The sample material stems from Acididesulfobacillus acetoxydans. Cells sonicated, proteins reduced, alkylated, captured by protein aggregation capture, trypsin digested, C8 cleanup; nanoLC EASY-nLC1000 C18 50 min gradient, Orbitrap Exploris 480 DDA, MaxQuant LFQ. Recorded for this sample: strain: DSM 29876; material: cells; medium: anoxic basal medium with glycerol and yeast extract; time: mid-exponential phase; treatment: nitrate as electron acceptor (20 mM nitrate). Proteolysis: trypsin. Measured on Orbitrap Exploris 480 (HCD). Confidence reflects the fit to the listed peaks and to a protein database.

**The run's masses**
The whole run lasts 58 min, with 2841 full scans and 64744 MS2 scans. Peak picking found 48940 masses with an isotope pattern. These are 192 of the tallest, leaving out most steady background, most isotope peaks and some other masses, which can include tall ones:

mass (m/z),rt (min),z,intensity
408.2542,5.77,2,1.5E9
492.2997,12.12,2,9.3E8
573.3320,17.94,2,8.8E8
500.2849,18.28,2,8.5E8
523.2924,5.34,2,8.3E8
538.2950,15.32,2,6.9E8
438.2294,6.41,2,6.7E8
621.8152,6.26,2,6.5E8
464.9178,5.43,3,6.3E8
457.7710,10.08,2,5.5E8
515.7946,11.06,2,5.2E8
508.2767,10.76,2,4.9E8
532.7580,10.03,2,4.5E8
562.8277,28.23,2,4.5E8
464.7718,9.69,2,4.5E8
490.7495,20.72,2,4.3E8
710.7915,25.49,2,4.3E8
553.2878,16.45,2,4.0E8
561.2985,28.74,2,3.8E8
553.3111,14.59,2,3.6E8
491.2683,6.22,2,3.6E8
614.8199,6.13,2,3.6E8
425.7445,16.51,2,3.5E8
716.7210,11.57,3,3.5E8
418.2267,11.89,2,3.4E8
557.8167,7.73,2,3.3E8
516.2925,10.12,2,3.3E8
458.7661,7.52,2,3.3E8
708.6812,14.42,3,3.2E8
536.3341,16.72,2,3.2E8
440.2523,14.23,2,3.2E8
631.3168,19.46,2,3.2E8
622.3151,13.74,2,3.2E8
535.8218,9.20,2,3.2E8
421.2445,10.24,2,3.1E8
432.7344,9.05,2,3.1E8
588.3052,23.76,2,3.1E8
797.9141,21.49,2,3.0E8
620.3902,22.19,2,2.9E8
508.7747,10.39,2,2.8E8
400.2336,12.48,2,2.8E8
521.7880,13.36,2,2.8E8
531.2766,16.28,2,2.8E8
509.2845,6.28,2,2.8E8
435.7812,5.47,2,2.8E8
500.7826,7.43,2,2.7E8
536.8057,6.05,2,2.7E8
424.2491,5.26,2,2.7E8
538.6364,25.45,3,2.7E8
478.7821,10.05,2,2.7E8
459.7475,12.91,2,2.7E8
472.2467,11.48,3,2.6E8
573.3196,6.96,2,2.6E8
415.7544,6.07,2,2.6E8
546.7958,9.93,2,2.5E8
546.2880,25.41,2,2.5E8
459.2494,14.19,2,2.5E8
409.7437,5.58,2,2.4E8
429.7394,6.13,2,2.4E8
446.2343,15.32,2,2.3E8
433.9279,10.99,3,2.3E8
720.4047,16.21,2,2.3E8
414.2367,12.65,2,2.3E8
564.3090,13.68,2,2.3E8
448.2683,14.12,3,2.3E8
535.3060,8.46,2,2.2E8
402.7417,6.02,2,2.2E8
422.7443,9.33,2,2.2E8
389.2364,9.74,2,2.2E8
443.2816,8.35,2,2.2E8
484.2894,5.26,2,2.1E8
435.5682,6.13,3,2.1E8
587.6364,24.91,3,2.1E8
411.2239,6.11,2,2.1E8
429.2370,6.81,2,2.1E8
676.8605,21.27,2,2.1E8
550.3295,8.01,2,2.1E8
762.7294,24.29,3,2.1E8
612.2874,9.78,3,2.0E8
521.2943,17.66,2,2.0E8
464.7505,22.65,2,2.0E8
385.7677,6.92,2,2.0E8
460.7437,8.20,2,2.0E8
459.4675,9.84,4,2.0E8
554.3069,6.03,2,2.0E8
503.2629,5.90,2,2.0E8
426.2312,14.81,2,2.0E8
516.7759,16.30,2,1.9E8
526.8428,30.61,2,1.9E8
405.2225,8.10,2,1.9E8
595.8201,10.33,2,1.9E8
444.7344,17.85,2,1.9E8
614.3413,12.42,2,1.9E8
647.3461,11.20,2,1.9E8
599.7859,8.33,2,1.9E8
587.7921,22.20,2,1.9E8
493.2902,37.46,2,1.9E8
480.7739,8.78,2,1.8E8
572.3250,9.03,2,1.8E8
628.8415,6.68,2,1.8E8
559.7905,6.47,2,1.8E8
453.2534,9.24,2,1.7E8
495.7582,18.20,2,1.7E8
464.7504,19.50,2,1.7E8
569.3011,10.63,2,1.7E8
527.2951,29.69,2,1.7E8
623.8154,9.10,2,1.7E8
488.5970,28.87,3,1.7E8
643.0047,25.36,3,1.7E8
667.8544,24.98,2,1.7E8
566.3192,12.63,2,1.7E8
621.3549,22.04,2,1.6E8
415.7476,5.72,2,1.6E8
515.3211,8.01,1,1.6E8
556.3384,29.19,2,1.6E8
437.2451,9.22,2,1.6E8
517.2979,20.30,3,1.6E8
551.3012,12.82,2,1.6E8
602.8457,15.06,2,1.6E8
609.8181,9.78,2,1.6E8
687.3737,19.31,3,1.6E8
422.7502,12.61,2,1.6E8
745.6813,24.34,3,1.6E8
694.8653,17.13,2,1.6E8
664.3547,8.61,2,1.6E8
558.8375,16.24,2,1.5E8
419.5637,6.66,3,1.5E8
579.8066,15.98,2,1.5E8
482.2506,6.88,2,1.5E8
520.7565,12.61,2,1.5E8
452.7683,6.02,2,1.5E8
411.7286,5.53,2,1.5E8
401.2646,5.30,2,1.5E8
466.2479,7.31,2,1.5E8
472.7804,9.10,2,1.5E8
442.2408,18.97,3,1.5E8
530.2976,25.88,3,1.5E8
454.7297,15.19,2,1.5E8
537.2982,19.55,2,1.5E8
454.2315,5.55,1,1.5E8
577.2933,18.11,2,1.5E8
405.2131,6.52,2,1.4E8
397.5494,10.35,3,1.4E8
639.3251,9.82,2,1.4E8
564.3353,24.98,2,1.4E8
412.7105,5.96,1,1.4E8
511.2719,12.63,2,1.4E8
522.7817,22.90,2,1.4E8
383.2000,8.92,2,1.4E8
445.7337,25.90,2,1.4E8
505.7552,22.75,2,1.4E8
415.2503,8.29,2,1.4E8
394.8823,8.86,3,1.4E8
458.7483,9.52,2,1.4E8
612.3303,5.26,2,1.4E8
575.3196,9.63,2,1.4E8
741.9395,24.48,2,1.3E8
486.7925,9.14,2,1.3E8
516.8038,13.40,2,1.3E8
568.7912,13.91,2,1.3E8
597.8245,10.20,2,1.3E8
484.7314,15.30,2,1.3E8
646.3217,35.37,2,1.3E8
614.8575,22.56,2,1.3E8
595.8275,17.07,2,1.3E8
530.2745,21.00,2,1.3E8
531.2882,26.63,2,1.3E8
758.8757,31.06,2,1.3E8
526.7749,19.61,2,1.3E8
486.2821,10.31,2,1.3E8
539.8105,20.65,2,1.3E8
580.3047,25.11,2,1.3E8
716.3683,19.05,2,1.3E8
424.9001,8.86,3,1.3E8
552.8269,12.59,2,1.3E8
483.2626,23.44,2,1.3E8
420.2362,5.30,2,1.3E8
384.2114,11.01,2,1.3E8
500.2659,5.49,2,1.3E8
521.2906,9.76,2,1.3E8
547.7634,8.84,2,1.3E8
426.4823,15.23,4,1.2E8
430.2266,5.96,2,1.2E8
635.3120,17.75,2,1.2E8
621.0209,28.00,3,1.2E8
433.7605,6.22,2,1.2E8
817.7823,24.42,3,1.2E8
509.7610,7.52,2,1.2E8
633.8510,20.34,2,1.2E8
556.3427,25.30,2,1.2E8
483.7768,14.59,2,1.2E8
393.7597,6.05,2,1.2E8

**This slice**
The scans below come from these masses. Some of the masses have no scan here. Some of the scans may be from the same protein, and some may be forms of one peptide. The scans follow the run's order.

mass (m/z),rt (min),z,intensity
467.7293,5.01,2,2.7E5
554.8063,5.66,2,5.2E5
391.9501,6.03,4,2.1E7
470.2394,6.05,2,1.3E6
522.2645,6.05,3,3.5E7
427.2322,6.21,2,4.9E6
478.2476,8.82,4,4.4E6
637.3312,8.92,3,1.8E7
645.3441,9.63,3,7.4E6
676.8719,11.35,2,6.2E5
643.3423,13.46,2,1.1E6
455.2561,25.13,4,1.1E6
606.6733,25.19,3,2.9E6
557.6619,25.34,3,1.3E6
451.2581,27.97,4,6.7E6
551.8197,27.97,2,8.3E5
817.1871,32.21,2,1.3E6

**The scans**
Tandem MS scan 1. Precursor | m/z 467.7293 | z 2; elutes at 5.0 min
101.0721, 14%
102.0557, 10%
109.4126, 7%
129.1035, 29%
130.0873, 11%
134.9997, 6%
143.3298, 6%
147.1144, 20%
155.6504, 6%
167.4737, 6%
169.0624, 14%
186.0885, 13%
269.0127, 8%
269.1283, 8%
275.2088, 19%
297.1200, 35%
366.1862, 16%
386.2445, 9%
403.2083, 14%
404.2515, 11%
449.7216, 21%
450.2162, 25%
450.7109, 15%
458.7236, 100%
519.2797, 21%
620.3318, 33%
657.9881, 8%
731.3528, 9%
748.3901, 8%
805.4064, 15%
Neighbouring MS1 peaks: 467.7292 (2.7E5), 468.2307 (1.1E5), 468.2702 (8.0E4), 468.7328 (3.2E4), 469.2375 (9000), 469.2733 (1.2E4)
Leading candidate: EGQTDEKK
Confidence: confident, 99%
Also possible: none found
Assignments:
immonium Q: 101.0721
a1: 102.0557
y1-H2O: 129.1035
y1-NH3: 130.0873
y1: 147.1144
b2-H2O: 169.0624
internal GQ: 186.0885
y2: 275.2088
b3-H2O: 297.1200
y6-NH3++: 366.1862
y3-H2O: 386.2445
y7++: 403.2083
y3: 404.2515
precursor-H2O++: 458.7236
y4: 519.2797
y5: 620.3318
y6-NH3: 731.3528
y6: 748.3901
y7: 805.4064

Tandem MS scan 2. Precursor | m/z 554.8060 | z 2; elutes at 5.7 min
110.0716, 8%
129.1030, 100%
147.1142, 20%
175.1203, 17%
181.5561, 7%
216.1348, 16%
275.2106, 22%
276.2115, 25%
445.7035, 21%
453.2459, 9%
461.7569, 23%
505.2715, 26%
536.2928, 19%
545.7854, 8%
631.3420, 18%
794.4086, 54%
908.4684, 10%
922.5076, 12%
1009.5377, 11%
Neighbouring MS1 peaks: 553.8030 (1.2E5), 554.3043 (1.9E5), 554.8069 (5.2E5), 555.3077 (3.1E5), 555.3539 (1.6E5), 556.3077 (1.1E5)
Leading candidate: VSKYEQAGVK
Confidence: confident, 99%
Also possible: none found
Assignments:
y1-H2O: 129.1030
y1: 147.1142
internal SK: 216.1348
y8-NH3++: 453.2459
y8++: 461.7569
y9++: 505.2715
y6: 631.3420
y7: 794.4086
y8: 922.5076
y9: 1009.5377

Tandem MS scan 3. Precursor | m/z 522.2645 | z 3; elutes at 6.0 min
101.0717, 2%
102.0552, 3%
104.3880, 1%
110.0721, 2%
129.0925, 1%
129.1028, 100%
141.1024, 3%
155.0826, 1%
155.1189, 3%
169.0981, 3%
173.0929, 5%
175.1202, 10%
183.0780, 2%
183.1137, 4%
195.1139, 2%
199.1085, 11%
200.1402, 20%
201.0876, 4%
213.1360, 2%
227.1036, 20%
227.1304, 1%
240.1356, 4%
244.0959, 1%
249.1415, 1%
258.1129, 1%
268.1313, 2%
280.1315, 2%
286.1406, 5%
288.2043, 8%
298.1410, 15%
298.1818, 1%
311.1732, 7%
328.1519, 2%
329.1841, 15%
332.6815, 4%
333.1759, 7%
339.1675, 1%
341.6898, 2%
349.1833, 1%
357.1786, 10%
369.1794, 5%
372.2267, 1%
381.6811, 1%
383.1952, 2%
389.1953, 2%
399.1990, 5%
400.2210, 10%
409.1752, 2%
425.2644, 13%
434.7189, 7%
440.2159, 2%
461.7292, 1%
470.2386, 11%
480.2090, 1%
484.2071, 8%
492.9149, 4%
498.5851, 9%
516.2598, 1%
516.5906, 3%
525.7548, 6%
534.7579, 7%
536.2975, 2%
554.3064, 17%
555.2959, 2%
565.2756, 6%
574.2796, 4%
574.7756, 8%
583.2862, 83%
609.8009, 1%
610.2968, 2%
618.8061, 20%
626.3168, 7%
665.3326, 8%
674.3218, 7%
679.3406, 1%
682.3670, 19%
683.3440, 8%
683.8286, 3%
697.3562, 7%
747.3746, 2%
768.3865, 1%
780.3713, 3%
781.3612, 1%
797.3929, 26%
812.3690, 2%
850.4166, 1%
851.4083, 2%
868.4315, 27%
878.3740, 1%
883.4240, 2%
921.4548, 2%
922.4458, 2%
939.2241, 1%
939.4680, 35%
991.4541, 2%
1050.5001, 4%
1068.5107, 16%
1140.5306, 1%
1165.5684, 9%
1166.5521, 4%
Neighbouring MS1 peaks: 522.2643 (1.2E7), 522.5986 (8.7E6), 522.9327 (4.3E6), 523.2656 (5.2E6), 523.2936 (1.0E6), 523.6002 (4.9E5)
Leading candidate: AKEAPEAADQEHLR
Confidence: confident, 99%
Also possible: none found
Assignments:
immonium Q: 101.0717
immonium E: 102.0552
immonium H: 110.0721
internal AP-CO: 141.1024
internal AP: 169.0981
internal EA-CO: 173.0929
y1: 175.1202
internal EA-H2O: 183.0780
b2-NH3: 183.1137
internal PE-CO: 199.1085
b2: 200.1402
internal EA: 201.0876
y3++: 213.1360
internal PE: 227.1036
b5-H2O++: 240.1356
internal DQ: 244.0959
b5++: 249.1415
internal EAP-H2O: 280.1315
y2: 288.2043
internal EAP: 298.1410
b3-H2O: 311.1732
b3: 329.1841
y5-H2O++: 332.6815
y5-NH3++: 333.1759
y5++: 341.6898
b7++: 349.1833
internal APEA: 369.1794
a4: 372.2267
b4-NH3: 383.1952
y6++: 399.1990
b4: 400.2210
y3: 425.2644
y7++: 434.7189
y8-NH3++: 461.7292
y8++: 470.2386
internal PEAAD: 484.2071
y13+++: 498.5851
precursor-H2O+++: 516.2598
precursor-NH3+++: 516.5906
y9-H2O++: 525.7548
y9++: 534.7579
y4-H2O: 536.2975
y4: 554.3064
y10-H2O++: 574.2796
y10-NH3++: 574.7756
y10++: 583.2862
y11-H2O++: 609.8009
y11-NH3++: 610.2968
y11++: 618.8061
b6: 626.3168
y5-NH3: 665.3326
y12-H2O++: 674.3218
b7-H2O: 679.3406
y5: 682.3670
b7: 697.3562
y13++: 747.3746
b8: 768.3865
y6-NH3: 780.3713
y6: 797.3929
y7-H2O: 850.4166
y7-NH3: 851.4083
y7: 868.4315
b9: 883.4240
y8-H2O: 921.4548
y8-NH3: 922.4458
y8: 939.4680
y9-H2O: 1050.5001
y9: 1068.5107
b11: 1140.5306
y10: 1165.5684

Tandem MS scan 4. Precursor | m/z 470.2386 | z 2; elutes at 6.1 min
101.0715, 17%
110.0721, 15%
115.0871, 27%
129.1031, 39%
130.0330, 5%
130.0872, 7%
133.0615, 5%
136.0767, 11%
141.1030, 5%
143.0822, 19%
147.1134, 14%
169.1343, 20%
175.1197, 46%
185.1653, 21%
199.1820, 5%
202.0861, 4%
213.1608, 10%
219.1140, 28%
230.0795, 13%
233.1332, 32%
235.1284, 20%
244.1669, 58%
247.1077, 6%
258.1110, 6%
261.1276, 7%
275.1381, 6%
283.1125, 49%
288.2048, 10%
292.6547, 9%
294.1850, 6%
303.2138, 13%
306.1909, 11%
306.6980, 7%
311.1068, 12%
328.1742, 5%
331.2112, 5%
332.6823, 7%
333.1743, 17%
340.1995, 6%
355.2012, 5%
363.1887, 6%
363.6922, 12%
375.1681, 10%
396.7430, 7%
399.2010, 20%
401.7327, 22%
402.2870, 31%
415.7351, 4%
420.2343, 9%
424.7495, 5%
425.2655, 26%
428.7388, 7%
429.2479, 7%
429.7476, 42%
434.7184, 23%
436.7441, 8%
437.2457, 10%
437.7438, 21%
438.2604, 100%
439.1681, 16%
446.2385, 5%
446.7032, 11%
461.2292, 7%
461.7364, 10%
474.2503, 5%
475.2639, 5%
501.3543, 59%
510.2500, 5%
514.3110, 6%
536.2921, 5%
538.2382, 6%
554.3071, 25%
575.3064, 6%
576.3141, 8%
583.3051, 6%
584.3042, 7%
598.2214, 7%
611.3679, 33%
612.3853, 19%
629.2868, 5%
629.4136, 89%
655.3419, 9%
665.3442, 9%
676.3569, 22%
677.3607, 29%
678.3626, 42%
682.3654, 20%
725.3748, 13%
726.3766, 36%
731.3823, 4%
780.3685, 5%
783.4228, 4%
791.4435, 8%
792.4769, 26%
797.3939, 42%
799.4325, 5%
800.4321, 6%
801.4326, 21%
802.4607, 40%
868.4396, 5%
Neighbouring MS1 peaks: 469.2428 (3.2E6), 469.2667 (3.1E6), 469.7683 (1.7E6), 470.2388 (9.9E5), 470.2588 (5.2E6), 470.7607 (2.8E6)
Relative to scan 3, the neutral mass is about 625.31 Da lighter. The two peak together, so the shorter may have broken off the longer in the ion source. Shared peaks include that scan's y2, y3, y4, y5, y6, y6++, y7 and y7++. Moved by the same mass: scan 3's b8 to 143.0822 (b2 here), b9 to 258.1110 (b3 here).
Leading candidate: AADQEHLR
Confidence: confident, 99%
Also possible: none found
Assignments:
immonium Q: 101.0715
immonium H: 110.0721
a2: 115.0871
b2: 143.0822
y1: 175.1197
b3: 258.1110
y2: 288.2048
y5-H2O++: 332.6823
y5-NH3++: 333.1743
y6++: 399.2010
y3: 425.2655
y7++: 434.7184
precursor-H2O++: 461.2292
y4-H2O: 536.2921
y4: 554.3071
y5-NH3: 665.3442
y5: 682.3654
y6-NH3: 780.3685
y6: 797.3939
y7: 868.4396

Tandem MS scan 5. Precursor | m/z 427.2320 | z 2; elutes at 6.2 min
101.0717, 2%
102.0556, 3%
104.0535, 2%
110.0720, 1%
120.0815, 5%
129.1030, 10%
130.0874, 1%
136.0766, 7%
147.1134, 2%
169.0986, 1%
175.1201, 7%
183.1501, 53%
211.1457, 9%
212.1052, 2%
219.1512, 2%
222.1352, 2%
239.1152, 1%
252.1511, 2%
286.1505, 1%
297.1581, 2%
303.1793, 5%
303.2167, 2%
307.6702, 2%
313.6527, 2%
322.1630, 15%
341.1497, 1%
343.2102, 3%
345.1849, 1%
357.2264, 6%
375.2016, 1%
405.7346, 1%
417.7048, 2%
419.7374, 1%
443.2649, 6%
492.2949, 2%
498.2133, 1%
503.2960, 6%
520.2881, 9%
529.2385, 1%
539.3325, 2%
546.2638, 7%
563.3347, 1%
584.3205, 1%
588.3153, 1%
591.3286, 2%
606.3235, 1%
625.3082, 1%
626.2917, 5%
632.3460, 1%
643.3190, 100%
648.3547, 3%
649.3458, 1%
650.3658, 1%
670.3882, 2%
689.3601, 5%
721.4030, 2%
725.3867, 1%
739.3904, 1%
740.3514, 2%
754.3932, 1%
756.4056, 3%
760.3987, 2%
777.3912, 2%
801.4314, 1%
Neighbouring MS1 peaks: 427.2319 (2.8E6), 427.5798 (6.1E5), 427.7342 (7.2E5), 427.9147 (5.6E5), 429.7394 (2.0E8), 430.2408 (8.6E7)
Leading candidate: PIPNEQR
Confidence: confident, 99%
Also possible: none found
Assignments:
immonium Q: 101.0717
immonium E: 102.0556
y1: 175.1201
a2: 183.1501
b2: 211.1457
internal PN: 212.1052
y2-NH3: 286.1505
y2: 303.1793
y5-NH3++: 313.6527
y5++: 322.1630
internal PNE: 341.1497
y4-NH3: 529.2385
y4: 546.2638
y5-H2O: 625.3082
y5-NH3: 626.2917
y5: 643.3190
y6: 756.4056

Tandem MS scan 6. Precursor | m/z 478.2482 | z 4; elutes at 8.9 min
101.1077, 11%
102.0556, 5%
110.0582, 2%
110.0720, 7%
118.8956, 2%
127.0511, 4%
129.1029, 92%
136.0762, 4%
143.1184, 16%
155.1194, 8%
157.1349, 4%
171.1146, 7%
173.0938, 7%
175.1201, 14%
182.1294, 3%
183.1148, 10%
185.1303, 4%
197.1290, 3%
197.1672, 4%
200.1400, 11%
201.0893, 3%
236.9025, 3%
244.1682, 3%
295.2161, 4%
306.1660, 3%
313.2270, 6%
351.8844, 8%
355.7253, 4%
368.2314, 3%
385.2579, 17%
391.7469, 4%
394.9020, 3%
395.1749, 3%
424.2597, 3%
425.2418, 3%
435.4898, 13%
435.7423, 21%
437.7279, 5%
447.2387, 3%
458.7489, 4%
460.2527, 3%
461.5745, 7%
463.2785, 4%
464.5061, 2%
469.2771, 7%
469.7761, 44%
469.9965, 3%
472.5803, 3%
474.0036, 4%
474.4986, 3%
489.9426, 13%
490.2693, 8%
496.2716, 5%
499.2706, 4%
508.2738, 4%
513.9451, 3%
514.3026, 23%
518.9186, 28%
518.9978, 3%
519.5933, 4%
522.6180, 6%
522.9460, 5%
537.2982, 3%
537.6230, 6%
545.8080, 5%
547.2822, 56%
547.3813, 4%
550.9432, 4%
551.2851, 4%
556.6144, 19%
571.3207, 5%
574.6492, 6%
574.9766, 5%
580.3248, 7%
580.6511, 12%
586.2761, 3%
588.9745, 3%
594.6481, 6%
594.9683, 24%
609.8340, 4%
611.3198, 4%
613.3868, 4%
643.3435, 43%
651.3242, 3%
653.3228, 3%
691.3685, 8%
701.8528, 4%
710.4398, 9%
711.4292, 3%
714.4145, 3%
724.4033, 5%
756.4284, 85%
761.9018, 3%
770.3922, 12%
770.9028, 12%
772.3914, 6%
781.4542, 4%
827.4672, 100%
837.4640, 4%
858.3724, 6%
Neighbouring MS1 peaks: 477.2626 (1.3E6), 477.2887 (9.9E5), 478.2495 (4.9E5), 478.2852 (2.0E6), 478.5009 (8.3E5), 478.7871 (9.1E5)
Leading candidate: AVAEGTYQVHSHDIARR
Confidence: fairly confident, 90%
Also possible: none found
Assignments:
immonium E: 102.0556
immonium H: 110.0720
immonium Y: 136.0762
a2: 143.1184
b2: 171.1146
y1: 175.1201
precursor-NH3++++: 474.0036
y8++: 496.2716
y13+++: 513.9451
y9-NH3++: 537.2982
y9++: 545.8080
y10++: 609.8340
y11++: 691.3685
y13-NH3++: 761.9018
y13++: 770.3922

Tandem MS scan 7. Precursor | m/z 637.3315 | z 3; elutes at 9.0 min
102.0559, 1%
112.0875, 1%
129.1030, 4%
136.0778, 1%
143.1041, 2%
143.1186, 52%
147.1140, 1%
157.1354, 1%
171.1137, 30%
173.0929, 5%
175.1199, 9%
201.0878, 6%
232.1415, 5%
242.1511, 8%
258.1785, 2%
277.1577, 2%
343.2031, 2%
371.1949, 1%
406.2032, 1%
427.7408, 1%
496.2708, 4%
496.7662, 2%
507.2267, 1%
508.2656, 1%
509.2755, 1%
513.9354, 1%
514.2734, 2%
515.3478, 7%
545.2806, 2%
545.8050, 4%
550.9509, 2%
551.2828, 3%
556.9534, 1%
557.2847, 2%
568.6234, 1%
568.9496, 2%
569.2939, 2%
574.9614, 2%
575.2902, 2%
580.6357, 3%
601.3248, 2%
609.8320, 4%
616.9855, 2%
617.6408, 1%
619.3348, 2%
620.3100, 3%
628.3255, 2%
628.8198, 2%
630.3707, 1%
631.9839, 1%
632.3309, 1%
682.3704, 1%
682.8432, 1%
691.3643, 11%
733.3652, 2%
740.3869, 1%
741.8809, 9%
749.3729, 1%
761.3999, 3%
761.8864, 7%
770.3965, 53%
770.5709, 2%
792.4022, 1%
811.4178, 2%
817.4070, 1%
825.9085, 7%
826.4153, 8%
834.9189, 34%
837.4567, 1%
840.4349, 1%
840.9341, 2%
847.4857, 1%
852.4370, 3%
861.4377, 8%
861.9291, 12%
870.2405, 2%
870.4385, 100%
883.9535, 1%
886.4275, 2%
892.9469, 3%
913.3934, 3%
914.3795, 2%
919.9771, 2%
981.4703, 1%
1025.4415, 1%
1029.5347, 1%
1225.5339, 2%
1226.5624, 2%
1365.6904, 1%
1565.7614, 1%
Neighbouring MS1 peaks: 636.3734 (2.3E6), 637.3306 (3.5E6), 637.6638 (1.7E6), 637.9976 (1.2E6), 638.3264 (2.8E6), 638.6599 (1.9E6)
The same neutral mass as scan 6, at another charge and at about the same time. Shared peaks include scan 6's b2, y1, y8++, y9++, y10++, y11++ and y13++.
Leading candidate: AVAEGTYQVHSHDIARR
Confidence: confident, 99%
Also possible: none found
Assignments:
immonium E: 102.0559
immonium R-NH3: 112.0875
immonium Y: 136.0778
a2: 143.1186
b2: 171.1137
internal AE-CO: 173.0929
y1: 175.1199
internal AE: 201.0878
b3: 242.1511
y4++: 258.1785
a4: 343.2031
b4: 371.1949
y7++: 427.7408
y8++: 496.2708
y4: 515.3478
y9++: 545.8050
y10-NH3++: 601.3248
y10++: 609.8320
y5: 630.3707
y11-NH3++: 682.8432
y11++: 691.3643
y12-NH3++: 733.3652
y12++: 741.8809
y13-H2O++: 761.3999
y13-NH3++: 761.8864
y13++: 770.3965
y14-H2O++: 825.9085
y14-NH3++: 826.4153
y14++: 834.9189
y15-H2O++: 861.4377
y15-NH3++: 861.9291
y15++: 870.4385
y16++: 919.9771

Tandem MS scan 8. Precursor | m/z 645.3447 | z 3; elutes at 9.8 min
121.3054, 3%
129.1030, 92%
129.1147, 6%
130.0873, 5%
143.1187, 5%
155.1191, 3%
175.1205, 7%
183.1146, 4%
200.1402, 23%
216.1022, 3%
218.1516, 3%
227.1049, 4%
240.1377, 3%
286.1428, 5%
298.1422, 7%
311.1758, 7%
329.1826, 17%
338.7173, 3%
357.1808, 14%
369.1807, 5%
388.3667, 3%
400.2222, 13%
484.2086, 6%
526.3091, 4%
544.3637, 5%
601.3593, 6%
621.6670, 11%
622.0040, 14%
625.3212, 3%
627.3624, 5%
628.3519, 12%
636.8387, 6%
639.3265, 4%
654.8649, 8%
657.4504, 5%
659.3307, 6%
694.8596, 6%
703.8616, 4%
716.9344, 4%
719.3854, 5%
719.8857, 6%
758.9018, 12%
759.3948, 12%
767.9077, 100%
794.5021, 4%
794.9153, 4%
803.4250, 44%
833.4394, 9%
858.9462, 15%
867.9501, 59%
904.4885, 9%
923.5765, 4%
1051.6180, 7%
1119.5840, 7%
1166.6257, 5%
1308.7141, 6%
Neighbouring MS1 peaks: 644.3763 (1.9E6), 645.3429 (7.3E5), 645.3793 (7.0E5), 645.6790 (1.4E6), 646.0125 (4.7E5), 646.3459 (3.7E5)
Against scan 3, this peptide measures about 369.24 Da heavier. The peaks in common include that scan's b2, b3 and b4. Moved by the same mass, divided by the ion's charge: scan 3's y1 to 544.3637 (y5 here), y2 to 657.4504 (y6 here), y3 to 794.5021 (y7 here), y5 to 1051.6180 (y9 here), y5++ to 526.3091 (y9++ here).
Leading candidate: AKEAPEAADQEHLRGLAK
Confidence: confident, 99%
Also possible: none found
Assignments:
y1-H2O: 129.1030
immonium R: 129.1147
y1-NH3: 130.0873
b2-NH3: 183.1146
b2: 200.1402
y2: 218.1516
internal PE: 227.1049
b5-H2O++: 240.1377
internal EAP: 298.1422
b3-H2O: 311.1758
b3: 329.1826
internal APEA: 369.1807
b4: 400.2222
internal PEAAD: 484.2086
y9++: 526.3091
y5: 544.3637
y17+++: 621.6670
y17+++ 13C: 622.0040
y12++: 654.8649
y6: 657.4504
y13++: 719.3854
y13++ 13C: 719.8857
y14-H2O++: 758.9018
y14-NH3++: 759.3948
y14++: 767.9077
y7: 794.5021
y15-NH3++: 794.9153
y15++: 803.4250
b16++: 858.9462
y16++: 867.9501
y9: 1051.6180
y10: 1166.6257
y12: 1308.7141

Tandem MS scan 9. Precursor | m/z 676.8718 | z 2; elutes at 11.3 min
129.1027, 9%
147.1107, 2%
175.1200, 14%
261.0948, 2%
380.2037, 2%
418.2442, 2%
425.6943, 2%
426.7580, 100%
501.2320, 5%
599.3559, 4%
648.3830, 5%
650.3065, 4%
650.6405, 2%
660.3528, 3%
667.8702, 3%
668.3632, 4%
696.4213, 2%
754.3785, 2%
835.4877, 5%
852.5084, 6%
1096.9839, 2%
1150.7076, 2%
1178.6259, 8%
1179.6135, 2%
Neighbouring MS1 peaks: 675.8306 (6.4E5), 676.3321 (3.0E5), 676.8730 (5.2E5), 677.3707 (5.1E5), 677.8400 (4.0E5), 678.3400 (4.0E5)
Leading candidate: IGSQDPRPVLDR
Confidence: fairly confident, 90%
Also possible: none found
Assignments:
y1: 175.1200
y7-NH3++: 418.2442
y7++: 426.7580
b5: 501.2320
y5: 599.3559
precursor-H2O++: 667.8702
precursor-NH3++: 668.3632
b7: 754.3785
y7-NH3: 835.4877
y7: 852.5084
b11: 1178.6259

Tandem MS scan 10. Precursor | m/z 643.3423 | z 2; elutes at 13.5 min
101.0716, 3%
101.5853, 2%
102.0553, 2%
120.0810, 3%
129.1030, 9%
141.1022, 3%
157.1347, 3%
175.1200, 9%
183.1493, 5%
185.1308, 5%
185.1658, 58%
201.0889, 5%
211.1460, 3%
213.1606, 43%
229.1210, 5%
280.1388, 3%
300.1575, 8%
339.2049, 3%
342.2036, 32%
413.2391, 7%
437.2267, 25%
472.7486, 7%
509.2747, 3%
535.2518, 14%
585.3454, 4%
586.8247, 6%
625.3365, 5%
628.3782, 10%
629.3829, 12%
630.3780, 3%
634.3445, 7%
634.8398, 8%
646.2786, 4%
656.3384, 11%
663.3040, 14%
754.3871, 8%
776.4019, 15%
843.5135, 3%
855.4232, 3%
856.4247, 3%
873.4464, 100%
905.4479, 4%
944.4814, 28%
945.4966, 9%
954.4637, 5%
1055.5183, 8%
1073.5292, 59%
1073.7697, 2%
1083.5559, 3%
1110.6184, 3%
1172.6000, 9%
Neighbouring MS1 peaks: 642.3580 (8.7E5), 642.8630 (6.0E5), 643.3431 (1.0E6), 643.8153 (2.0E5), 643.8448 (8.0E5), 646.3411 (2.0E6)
Leading candidate: IVEAPLQGRSDT
Confidence: confident, 99%
Also possible: none found
Assignments:
immonium Q: 101.0716
y1-H2O: 102.0553
internal PL-CO: 183.1493
a2: 185.1658
internal EA: 201.0889
internal PL: 211.1460
b2: 213.1606
internal VE: 229.1210
internal VEA: 300.1575
internal PLQ: 339.2049
b3: 342.2036
b4: 413.2391
y8++: 437.2267
y9++: 472.7486
y5: 535.2518
precursor-H2O++: 634.3445
precursor-NH3++: 634.8398
y6-NH3: 646.2786
y6: 663.3040
y7: 776.4019
y8-H2O: 855.4232
y8-NH3: 856.4247
y8: 873.4464
y9: 944.4814
y10-H2O: 1055.5183
y10: 1073.5292
y11: 1172.6000

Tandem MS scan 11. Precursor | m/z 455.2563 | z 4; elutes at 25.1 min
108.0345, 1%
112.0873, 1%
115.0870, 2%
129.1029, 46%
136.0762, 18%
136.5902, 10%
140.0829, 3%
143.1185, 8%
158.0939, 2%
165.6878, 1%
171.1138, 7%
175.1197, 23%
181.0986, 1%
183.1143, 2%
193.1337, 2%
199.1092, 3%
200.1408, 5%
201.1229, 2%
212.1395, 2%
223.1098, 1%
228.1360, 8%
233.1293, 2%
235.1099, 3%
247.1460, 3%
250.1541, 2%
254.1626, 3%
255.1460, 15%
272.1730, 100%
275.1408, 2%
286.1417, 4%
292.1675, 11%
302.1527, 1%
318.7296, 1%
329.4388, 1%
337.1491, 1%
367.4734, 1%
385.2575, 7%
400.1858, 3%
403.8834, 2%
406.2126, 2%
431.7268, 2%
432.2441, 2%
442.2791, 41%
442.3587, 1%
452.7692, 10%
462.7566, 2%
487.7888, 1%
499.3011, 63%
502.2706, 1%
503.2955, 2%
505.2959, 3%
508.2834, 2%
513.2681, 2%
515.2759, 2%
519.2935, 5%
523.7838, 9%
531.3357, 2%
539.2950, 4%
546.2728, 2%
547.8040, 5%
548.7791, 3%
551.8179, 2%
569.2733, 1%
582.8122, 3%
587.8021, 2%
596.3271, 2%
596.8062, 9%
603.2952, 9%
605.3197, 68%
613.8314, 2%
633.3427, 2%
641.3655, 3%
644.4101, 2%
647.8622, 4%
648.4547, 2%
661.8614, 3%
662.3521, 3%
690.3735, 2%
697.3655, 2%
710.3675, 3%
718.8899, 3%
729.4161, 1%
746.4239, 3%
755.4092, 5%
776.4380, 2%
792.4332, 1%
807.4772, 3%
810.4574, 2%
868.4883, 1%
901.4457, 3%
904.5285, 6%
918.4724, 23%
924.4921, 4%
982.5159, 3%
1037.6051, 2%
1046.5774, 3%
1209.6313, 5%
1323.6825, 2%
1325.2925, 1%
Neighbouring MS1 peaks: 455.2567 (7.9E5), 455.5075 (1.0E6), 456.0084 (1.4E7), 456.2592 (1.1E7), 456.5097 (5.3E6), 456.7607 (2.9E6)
Leading candidate: M[Oxidation]RIEGIPTPYLDRLK
Confidence: fairly confident, 90%
Also possible: none found
Assignments:
immonium R-NH3: 112.0873
y1-H2O: 129.1029
immonium Y: 136.0762
y3-NH3++: 200.1408
b5++: 302.1527
y7++: 452.7692
y8++: 503.2955
b5-CH4SO: 539.2950
b4: 546.2728
y9++: 551.8179
b10++: 587.8021
b5: 603.2952
y5: 644.4101
y6: 807.4772
y7: 904.5285
Likely co-fragmented peptide: YKYNKLNLGDIGGIPR (4+, m/z 456.01): y1 175.1197, y2 272.1730, b2 292.1675, y3 385.2575, y4 442.2791, y5 499.3011, b4 569.2733, b5 697.3655, b6 810.4574, b7 924.4921, b10 1209.6313

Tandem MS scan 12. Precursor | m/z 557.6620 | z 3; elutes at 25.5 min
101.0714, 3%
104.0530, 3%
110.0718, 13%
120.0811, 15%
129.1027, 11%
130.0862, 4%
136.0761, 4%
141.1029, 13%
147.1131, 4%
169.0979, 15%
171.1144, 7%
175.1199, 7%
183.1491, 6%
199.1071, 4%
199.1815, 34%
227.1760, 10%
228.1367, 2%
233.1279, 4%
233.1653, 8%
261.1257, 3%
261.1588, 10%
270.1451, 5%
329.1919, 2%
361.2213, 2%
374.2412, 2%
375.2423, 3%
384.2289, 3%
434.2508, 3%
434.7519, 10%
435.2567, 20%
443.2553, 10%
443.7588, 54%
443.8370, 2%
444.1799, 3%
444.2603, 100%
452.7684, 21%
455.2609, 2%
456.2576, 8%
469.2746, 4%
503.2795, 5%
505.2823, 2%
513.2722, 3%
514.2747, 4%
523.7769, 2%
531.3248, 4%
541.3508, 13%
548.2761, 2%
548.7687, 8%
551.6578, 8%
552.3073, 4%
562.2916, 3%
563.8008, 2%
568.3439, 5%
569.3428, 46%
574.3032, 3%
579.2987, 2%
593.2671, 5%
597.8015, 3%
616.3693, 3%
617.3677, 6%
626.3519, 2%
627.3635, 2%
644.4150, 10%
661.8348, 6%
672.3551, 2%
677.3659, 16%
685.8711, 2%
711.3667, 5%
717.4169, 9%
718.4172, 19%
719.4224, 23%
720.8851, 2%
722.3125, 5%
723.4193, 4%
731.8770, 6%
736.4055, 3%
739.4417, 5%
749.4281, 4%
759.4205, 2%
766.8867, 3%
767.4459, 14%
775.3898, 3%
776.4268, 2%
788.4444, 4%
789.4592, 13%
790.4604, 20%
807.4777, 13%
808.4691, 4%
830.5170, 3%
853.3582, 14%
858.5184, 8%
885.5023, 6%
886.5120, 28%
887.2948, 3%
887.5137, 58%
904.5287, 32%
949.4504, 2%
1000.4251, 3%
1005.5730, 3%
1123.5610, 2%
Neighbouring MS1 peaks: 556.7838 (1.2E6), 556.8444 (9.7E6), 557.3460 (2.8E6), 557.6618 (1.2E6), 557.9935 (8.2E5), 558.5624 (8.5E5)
Against scan 11, this peptide measures about 147.03 Da lighter. Shared peaks include scan 11's y5, y6, y7 and y7++. Moved by the same mass: that scan's b5 to 456.2576 (b4 here).
Leading candidate: RIEGIPTPYLDRLK
Confidence: confident, 99%
Also possible: none found
Assignments:
y1-H2O: 129.1027
y1-NH3: 130.0862
immonium Y: 136.0761
y1: 147.1131
internal GI: 171.1144
internal PT: 199.1071
internal PY-CO: 233.1279
internal PY: 261.1257
b7++: 384.2289
y7-H2O++: 443.7588
y7-NH3++: 444.2603
y7++: 452.7684
b4: 456.2576
b9-H2O++: 505.2823
y4: 531.3248
a5: 541.3508
precursor-H2O+++: 551.6578
b5-NH3: 552.3073
b5: 569.3428
y5: 644.4150
b7-H2O: 749.4281
b7: 767.4459
y6-H2O: 789.4592
y6-NH3: 790.4604
y6: 807.4777
y7-H2O: 886.5120
y7-NH3: 887.5137
y7: 904.5287
y8: 1005.5730
Likely co-fragmented peptide: LIPATLELGGK (2+, m/z 556.34): b2 227.1760, y3 261.1588, y4 374.2412, y6 616.3693, y7 717.4169, y9 885.5023

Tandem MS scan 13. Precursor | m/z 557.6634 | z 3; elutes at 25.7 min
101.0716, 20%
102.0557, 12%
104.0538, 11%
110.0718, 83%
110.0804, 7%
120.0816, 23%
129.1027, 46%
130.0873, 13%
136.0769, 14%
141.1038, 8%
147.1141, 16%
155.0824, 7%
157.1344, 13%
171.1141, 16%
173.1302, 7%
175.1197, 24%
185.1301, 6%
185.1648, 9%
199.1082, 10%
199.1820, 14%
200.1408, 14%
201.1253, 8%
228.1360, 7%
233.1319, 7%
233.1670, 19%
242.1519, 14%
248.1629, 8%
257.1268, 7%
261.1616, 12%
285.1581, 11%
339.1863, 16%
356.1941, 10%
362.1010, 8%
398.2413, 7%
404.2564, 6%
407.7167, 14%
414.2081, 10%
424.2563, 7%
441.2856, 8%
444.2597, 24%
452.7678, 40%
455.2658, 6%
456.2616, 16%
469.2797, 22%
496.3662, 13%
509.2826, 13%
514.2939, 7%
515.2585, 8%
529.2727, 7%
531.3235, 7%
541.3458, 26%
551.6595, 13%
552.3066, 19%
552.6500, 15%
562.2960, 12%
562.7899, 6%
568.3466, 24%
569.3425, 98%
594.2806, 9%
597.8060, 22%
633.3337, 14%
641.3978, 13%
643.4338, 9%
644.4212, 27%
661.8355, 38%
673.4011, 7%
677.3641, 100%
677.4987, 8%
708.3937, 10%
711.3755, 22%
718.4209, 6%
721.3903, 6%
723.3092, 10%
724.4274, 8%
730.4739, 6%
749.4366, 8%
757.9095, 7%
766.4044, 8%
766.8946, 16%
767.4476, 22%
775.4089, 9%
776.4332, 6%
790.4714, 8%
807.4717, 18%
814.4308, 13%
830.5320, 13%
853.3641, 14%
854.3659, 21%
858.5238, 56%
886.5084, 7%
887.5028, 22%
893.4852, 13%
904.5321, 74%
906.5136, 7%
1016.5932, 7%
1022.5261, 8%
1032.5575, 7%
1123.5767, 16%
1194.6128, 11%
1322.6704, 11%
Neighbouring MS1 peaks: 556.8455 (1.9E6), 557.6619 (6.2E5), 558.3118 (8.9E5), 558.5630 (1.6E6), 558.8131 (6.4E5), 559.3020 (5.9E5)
The same precursor as scan 12 and at about the same time. The peaks in common include scan 12's b5, b7, y1, y4, y5, y6, y7 and y7++.
Leading candidate: RIEGIPTPYLDRLK
Confidence: confident, 99%
Also possible: none found
Assignments:
immonium E: 102.0557
y1-H2O: 129.1027
y1-NH3: 130.0873
immonium Y: 136.0769
y1: 147.1141
y3-NH3++: 200.1408
y7-NH3++: 444.2597
y7++: 452.7678
b4: 456.2616
y4-NH3: 514.2939
y4: 531.3235
a5: 541.3458
precursor-H2O+++: 551.6595
b5-NH3: 552.3066
b5: 569.3425
y5: 644.4212
b7-H2O: 749.4366
b7: 767.4476
y6: 807.4717
y7-H2O: 886.5084
y7-NH3: 887.5028
y7: 904.5321
Likely co-fragmented peptide: LAGGVAVIQVGAATETEMKEKK (4+, m/z 558.31): b2 185.1301, b3 242.1519, b5 398.2413, y3 404.2564, b6 469.2797, b7 568.3466, y7 893.4852, y8 1022.5261, y9 1123.5767, y10 1194.6128, y12 1322.6704

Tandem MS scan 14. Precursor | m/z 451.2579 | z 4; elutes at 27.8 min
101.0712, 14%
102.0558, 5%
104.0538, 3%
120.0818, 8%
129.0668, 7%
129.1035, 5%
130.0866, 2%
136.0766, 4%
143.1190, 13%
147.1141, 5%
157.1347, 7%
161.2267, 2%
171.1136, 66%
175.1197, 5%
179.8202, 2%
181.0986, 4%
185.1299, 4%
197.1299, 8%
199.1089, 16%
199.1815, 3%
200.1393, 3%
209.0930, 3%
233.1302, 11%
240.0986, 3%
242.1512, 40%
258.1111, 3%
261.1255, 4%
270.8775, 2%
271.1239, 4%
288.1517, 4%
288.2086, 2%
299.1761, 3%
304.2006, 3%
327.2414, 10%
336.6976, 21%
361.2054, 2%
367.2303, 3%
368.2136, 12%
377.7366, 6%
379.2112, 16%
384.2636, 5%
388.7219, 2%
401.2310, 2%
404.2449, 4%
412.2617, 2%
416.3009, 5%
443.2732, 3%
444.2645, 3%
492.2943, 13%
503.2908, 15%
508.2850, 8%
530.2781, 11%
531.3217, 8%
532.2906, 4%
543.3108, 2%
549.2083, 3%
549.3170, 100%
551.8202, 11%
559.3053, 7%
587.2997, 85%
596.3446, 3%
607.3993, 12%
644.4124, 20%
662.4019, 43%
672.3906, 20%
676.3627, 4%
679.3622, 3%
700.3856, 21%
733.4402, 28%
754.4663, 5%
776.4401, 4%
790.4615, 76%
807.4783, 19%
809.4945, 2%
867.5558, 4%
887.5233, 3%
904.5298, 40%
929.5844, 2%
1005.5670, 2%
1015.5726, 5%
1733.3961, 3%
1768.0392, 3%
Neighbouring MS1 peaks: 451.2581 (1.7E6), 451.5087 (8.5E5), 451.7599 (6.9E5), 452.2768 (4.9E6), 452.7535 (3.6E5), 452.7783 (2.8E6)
Relative to scan 11, this peptide measures about 15.99 Da lighter. The peaks in common include scan 11's y5, y6, y7, y8++ and y9++. Shifted by that mass: that scan's b4 to 530.2781, b5 to 587.2997.
Leading candidate: MRIEGIPTPYLDRLK
Confidence: confident, 99%
Also possible: none found
Assignments:
immonium E: 102.0558
immonium M: 104.0538
y1-H2O: 129.1035
y1-NH3: 130.0866
immonium Y: 136.0766
y1: 147.1141
y3-NH3++: 200.1393
b2-NH3: 271.1239
b2: 288.1517
y9+++: 368.2136
b3: 401.2310
y6++: 404.2449
y3: 416.3009
y8++: 503.2908
b4: 530.2781
y4: 531.3217
y9-NH3++: 543.3108
y9++: 551.8202
a5: 559.3053
b5: 587.2997
y5: 644.4124
a6: 672.3906
b6: 700.3856
y6-NH3: 790.4615
y6: 807.4783
y7: 904.5298
y8: 1005.5670

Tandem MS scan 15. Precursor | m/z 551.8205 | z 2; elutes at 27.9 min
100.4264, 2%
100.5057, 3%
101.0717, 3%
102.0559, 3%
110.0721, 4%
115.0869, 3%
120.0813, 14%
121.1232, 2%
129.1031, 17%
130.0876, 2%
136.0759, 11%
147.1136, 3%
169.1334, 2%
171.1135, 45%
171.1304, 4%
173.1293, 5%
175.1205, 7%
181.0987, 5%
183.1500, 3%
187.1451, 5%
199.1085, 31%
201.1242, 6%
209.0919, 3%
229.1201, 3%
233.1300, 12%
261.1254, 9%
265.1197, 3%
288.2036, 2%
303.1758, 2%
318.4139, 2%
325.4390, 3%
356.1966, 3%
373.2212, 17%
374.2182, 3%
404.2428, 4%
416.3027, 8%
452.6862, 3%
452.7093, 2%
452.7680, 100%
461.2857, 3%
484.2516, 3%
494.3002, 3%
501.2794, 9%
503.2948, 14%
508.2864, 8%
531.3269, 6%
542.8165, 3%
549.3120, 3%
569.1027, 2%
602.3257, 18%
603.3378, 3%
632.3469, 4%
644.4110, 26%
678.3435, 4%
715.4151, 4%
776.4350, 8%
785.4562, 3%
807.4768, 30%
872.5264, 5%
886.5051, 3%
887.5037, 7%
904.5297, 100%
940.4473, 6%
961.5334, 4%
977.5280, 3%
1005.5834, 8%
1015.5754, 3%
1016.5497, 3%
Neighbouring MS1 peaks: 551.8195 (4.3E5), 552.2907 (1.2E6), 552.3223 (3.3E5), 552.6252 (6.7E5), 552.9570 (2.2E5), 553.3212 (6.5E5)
Compared with scan 12, the neutral mass is about 568.34 Da lighter. The peaks in common include that scan's y1, y4, y5, y6, y7, y7++ and y8. Shifted by that mass: scan 12's b7 to 199.1085 (b2 here).
Leading candidate: PTPYLDRLK
Confidence: confident, 99%
Also possible: none found
Assignments:
y1-H2O: 129.1031
y1-NH3: 130.0876
immonium Y: 136.0759
y1: 147.1136
a2: 171.1135
b2-H2O: 181.0987
b2: 199.1085
internal LD-CO: 201.1242
internal LD: 229.1201
internal PY-CO: 233.1300
internal PY: 261.1254
y6++: 404.2428
y3: 416.3027
y7++: 452.7680
y8++: 503.2948
y4: 531.3269
precursor-H2O++: 542.8165
y5: 644.4110
y6: 807.4768
y7-NH3: 887.5037
y7: 904.5297
y8: 1005.5834

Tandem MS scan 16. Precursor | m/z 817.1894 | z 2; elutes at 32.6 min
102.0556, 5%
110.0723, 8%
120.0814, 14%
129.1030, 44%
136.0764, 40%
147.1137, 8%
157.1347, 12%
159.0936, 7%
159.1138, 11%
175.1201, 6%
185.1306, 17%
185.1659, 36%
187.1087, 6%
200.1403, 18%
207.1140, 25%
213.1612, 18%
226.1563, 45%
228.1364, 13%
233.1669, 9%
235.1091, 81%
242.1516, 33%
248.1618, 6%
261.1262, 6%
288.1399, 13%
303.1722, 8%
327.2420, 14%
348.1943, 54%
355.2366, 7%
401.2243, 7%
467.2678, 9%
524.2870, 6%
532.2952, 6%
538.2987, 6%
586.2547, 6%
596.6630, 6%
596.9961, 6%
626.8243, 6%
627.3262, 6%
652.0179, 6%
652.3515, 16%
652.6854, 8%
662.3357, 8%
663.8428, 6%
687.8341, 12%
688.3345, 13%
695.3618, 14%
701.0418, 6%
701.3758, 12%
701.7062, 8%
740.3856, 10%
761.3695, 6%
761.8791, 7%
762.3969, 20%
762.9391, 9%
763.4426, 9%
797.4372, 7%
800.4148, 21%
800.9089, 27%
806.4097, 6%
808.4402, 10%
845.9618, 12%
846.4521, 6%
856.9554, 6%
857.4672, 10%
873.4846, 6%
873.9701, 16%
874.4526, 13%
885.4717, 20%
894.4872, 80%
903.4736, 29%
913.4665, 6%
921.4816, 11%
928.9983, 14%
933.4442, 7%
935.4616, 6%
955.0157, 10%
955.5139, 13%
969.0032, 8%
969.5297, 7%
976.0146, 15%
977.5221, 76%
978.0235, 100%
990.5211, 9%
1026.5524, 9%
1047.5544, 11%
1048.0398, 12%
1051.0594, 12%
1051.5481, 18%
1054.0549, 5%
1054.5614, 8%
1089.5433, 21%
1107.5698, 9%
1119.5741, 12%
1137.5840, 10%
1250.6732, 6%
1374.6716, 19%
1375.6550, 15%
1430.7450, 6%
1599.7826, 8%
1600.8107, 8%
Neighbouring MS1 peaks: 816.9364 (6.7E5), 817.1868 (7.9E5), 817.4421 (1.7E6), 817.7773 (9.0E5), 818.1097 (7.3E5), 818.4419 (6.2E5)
Leading candidate: no peptide assigned

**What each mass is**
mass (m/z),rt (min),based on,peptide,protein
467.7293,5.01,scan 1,EGQTDEKK,"Endonuclease, Uma2 (Restriction endonuclease fold) (A0A8S0WVI2)"
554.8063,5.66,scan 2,VSKYEQAGVK,"Endonuclease, Uma2 (Restriction endonuclease fold) (A0A8S0WVI2)"
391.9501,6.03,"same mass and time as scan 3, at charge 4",AKEAPEAADQEHLR,"Anti-sigma-28 factor, FlgM (A0A8S0X1K0)"
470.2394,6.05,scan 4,AADQEHLR,"Anti-sigma-28 factor, FlgM (A0A8S0X1K0)"
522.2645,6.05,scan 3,AKEAPEAADQEHLR,"Anti-sigma-28 factor, FlgM (A0A8S0X1K0)"
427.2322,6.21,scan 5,PIPNEQR,"Endonuclease, Uma2 (Restriction endonuclease fold) (A0A8S0WVI2)"
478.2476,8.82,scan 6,AVAEGTYQVHSHDIARR,"Anti-sigma-28 factor, FlgM (A0A8S0X1K0)"
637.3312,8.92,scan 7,AVAEGTYQVHSHDIARR,"Anti-sigma-28 factor, FlgM (A0A8S0X1K0)"
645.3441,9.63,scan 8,AKEAPEAADQEHLRGLAK,"Anti-sigma-28 factor, FlgM (A0A8S0X1K0)"
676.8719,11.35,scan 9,IGSQDPRPVLDR,Fimbrial assembly protein (PilN) (A0A8S0WYM9)
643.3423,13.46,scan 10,IVEAPLQGRSDT,"4Fe-4S ferredoxin, iron-sulfur binding domain protein (A0A8S0VWI9)"
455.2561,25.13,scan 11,M[Oxidation]RIEGIPTPYLDRLK,"Anti-sigma-28 factor, FlgM (A0A8S0X1K0)"
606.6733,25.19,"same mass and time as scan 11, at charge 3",M[Oxidation]RIEGIPTPYLDRLK,"Anti-sigma-28 factor, FlgM (A0A8S0X1K0)"
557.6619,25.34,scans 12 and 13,RIEGIPTPYLDRLK,"Anti-sigma-28 factor, FlgM (A0A8S0X1K0)"
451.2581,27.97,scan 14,MRIEGIPTPYLDRLK,"Anti-sigma-28 factor, FlgM (A0A8S0X1K0)"
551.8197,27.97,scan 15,PTPYLDRLK,"Anti-sigma-28 factor, FlgM (A0A8S0X1K0)"
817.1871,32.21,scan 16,unassigned,-

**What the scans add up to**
- Scans 1, 2 and 5: 3 peptides of Endonuclease, Uma2 (Restriction endonuclease fold) (DEACI_0237, A0A8S0WVI2). These scans cover residues 2-8, 76-83 and 130-139 of its 196 residues.
- Scans 3, 4, 6, 7, 8, 11, 12, 13, 14 and 15: 7 peptides of Anti-sigma-28 factor, FlgM (DEACI_2047, A0A8S0X1K0). These scans cover residues 1-15 and 50-84 of its 88 residues.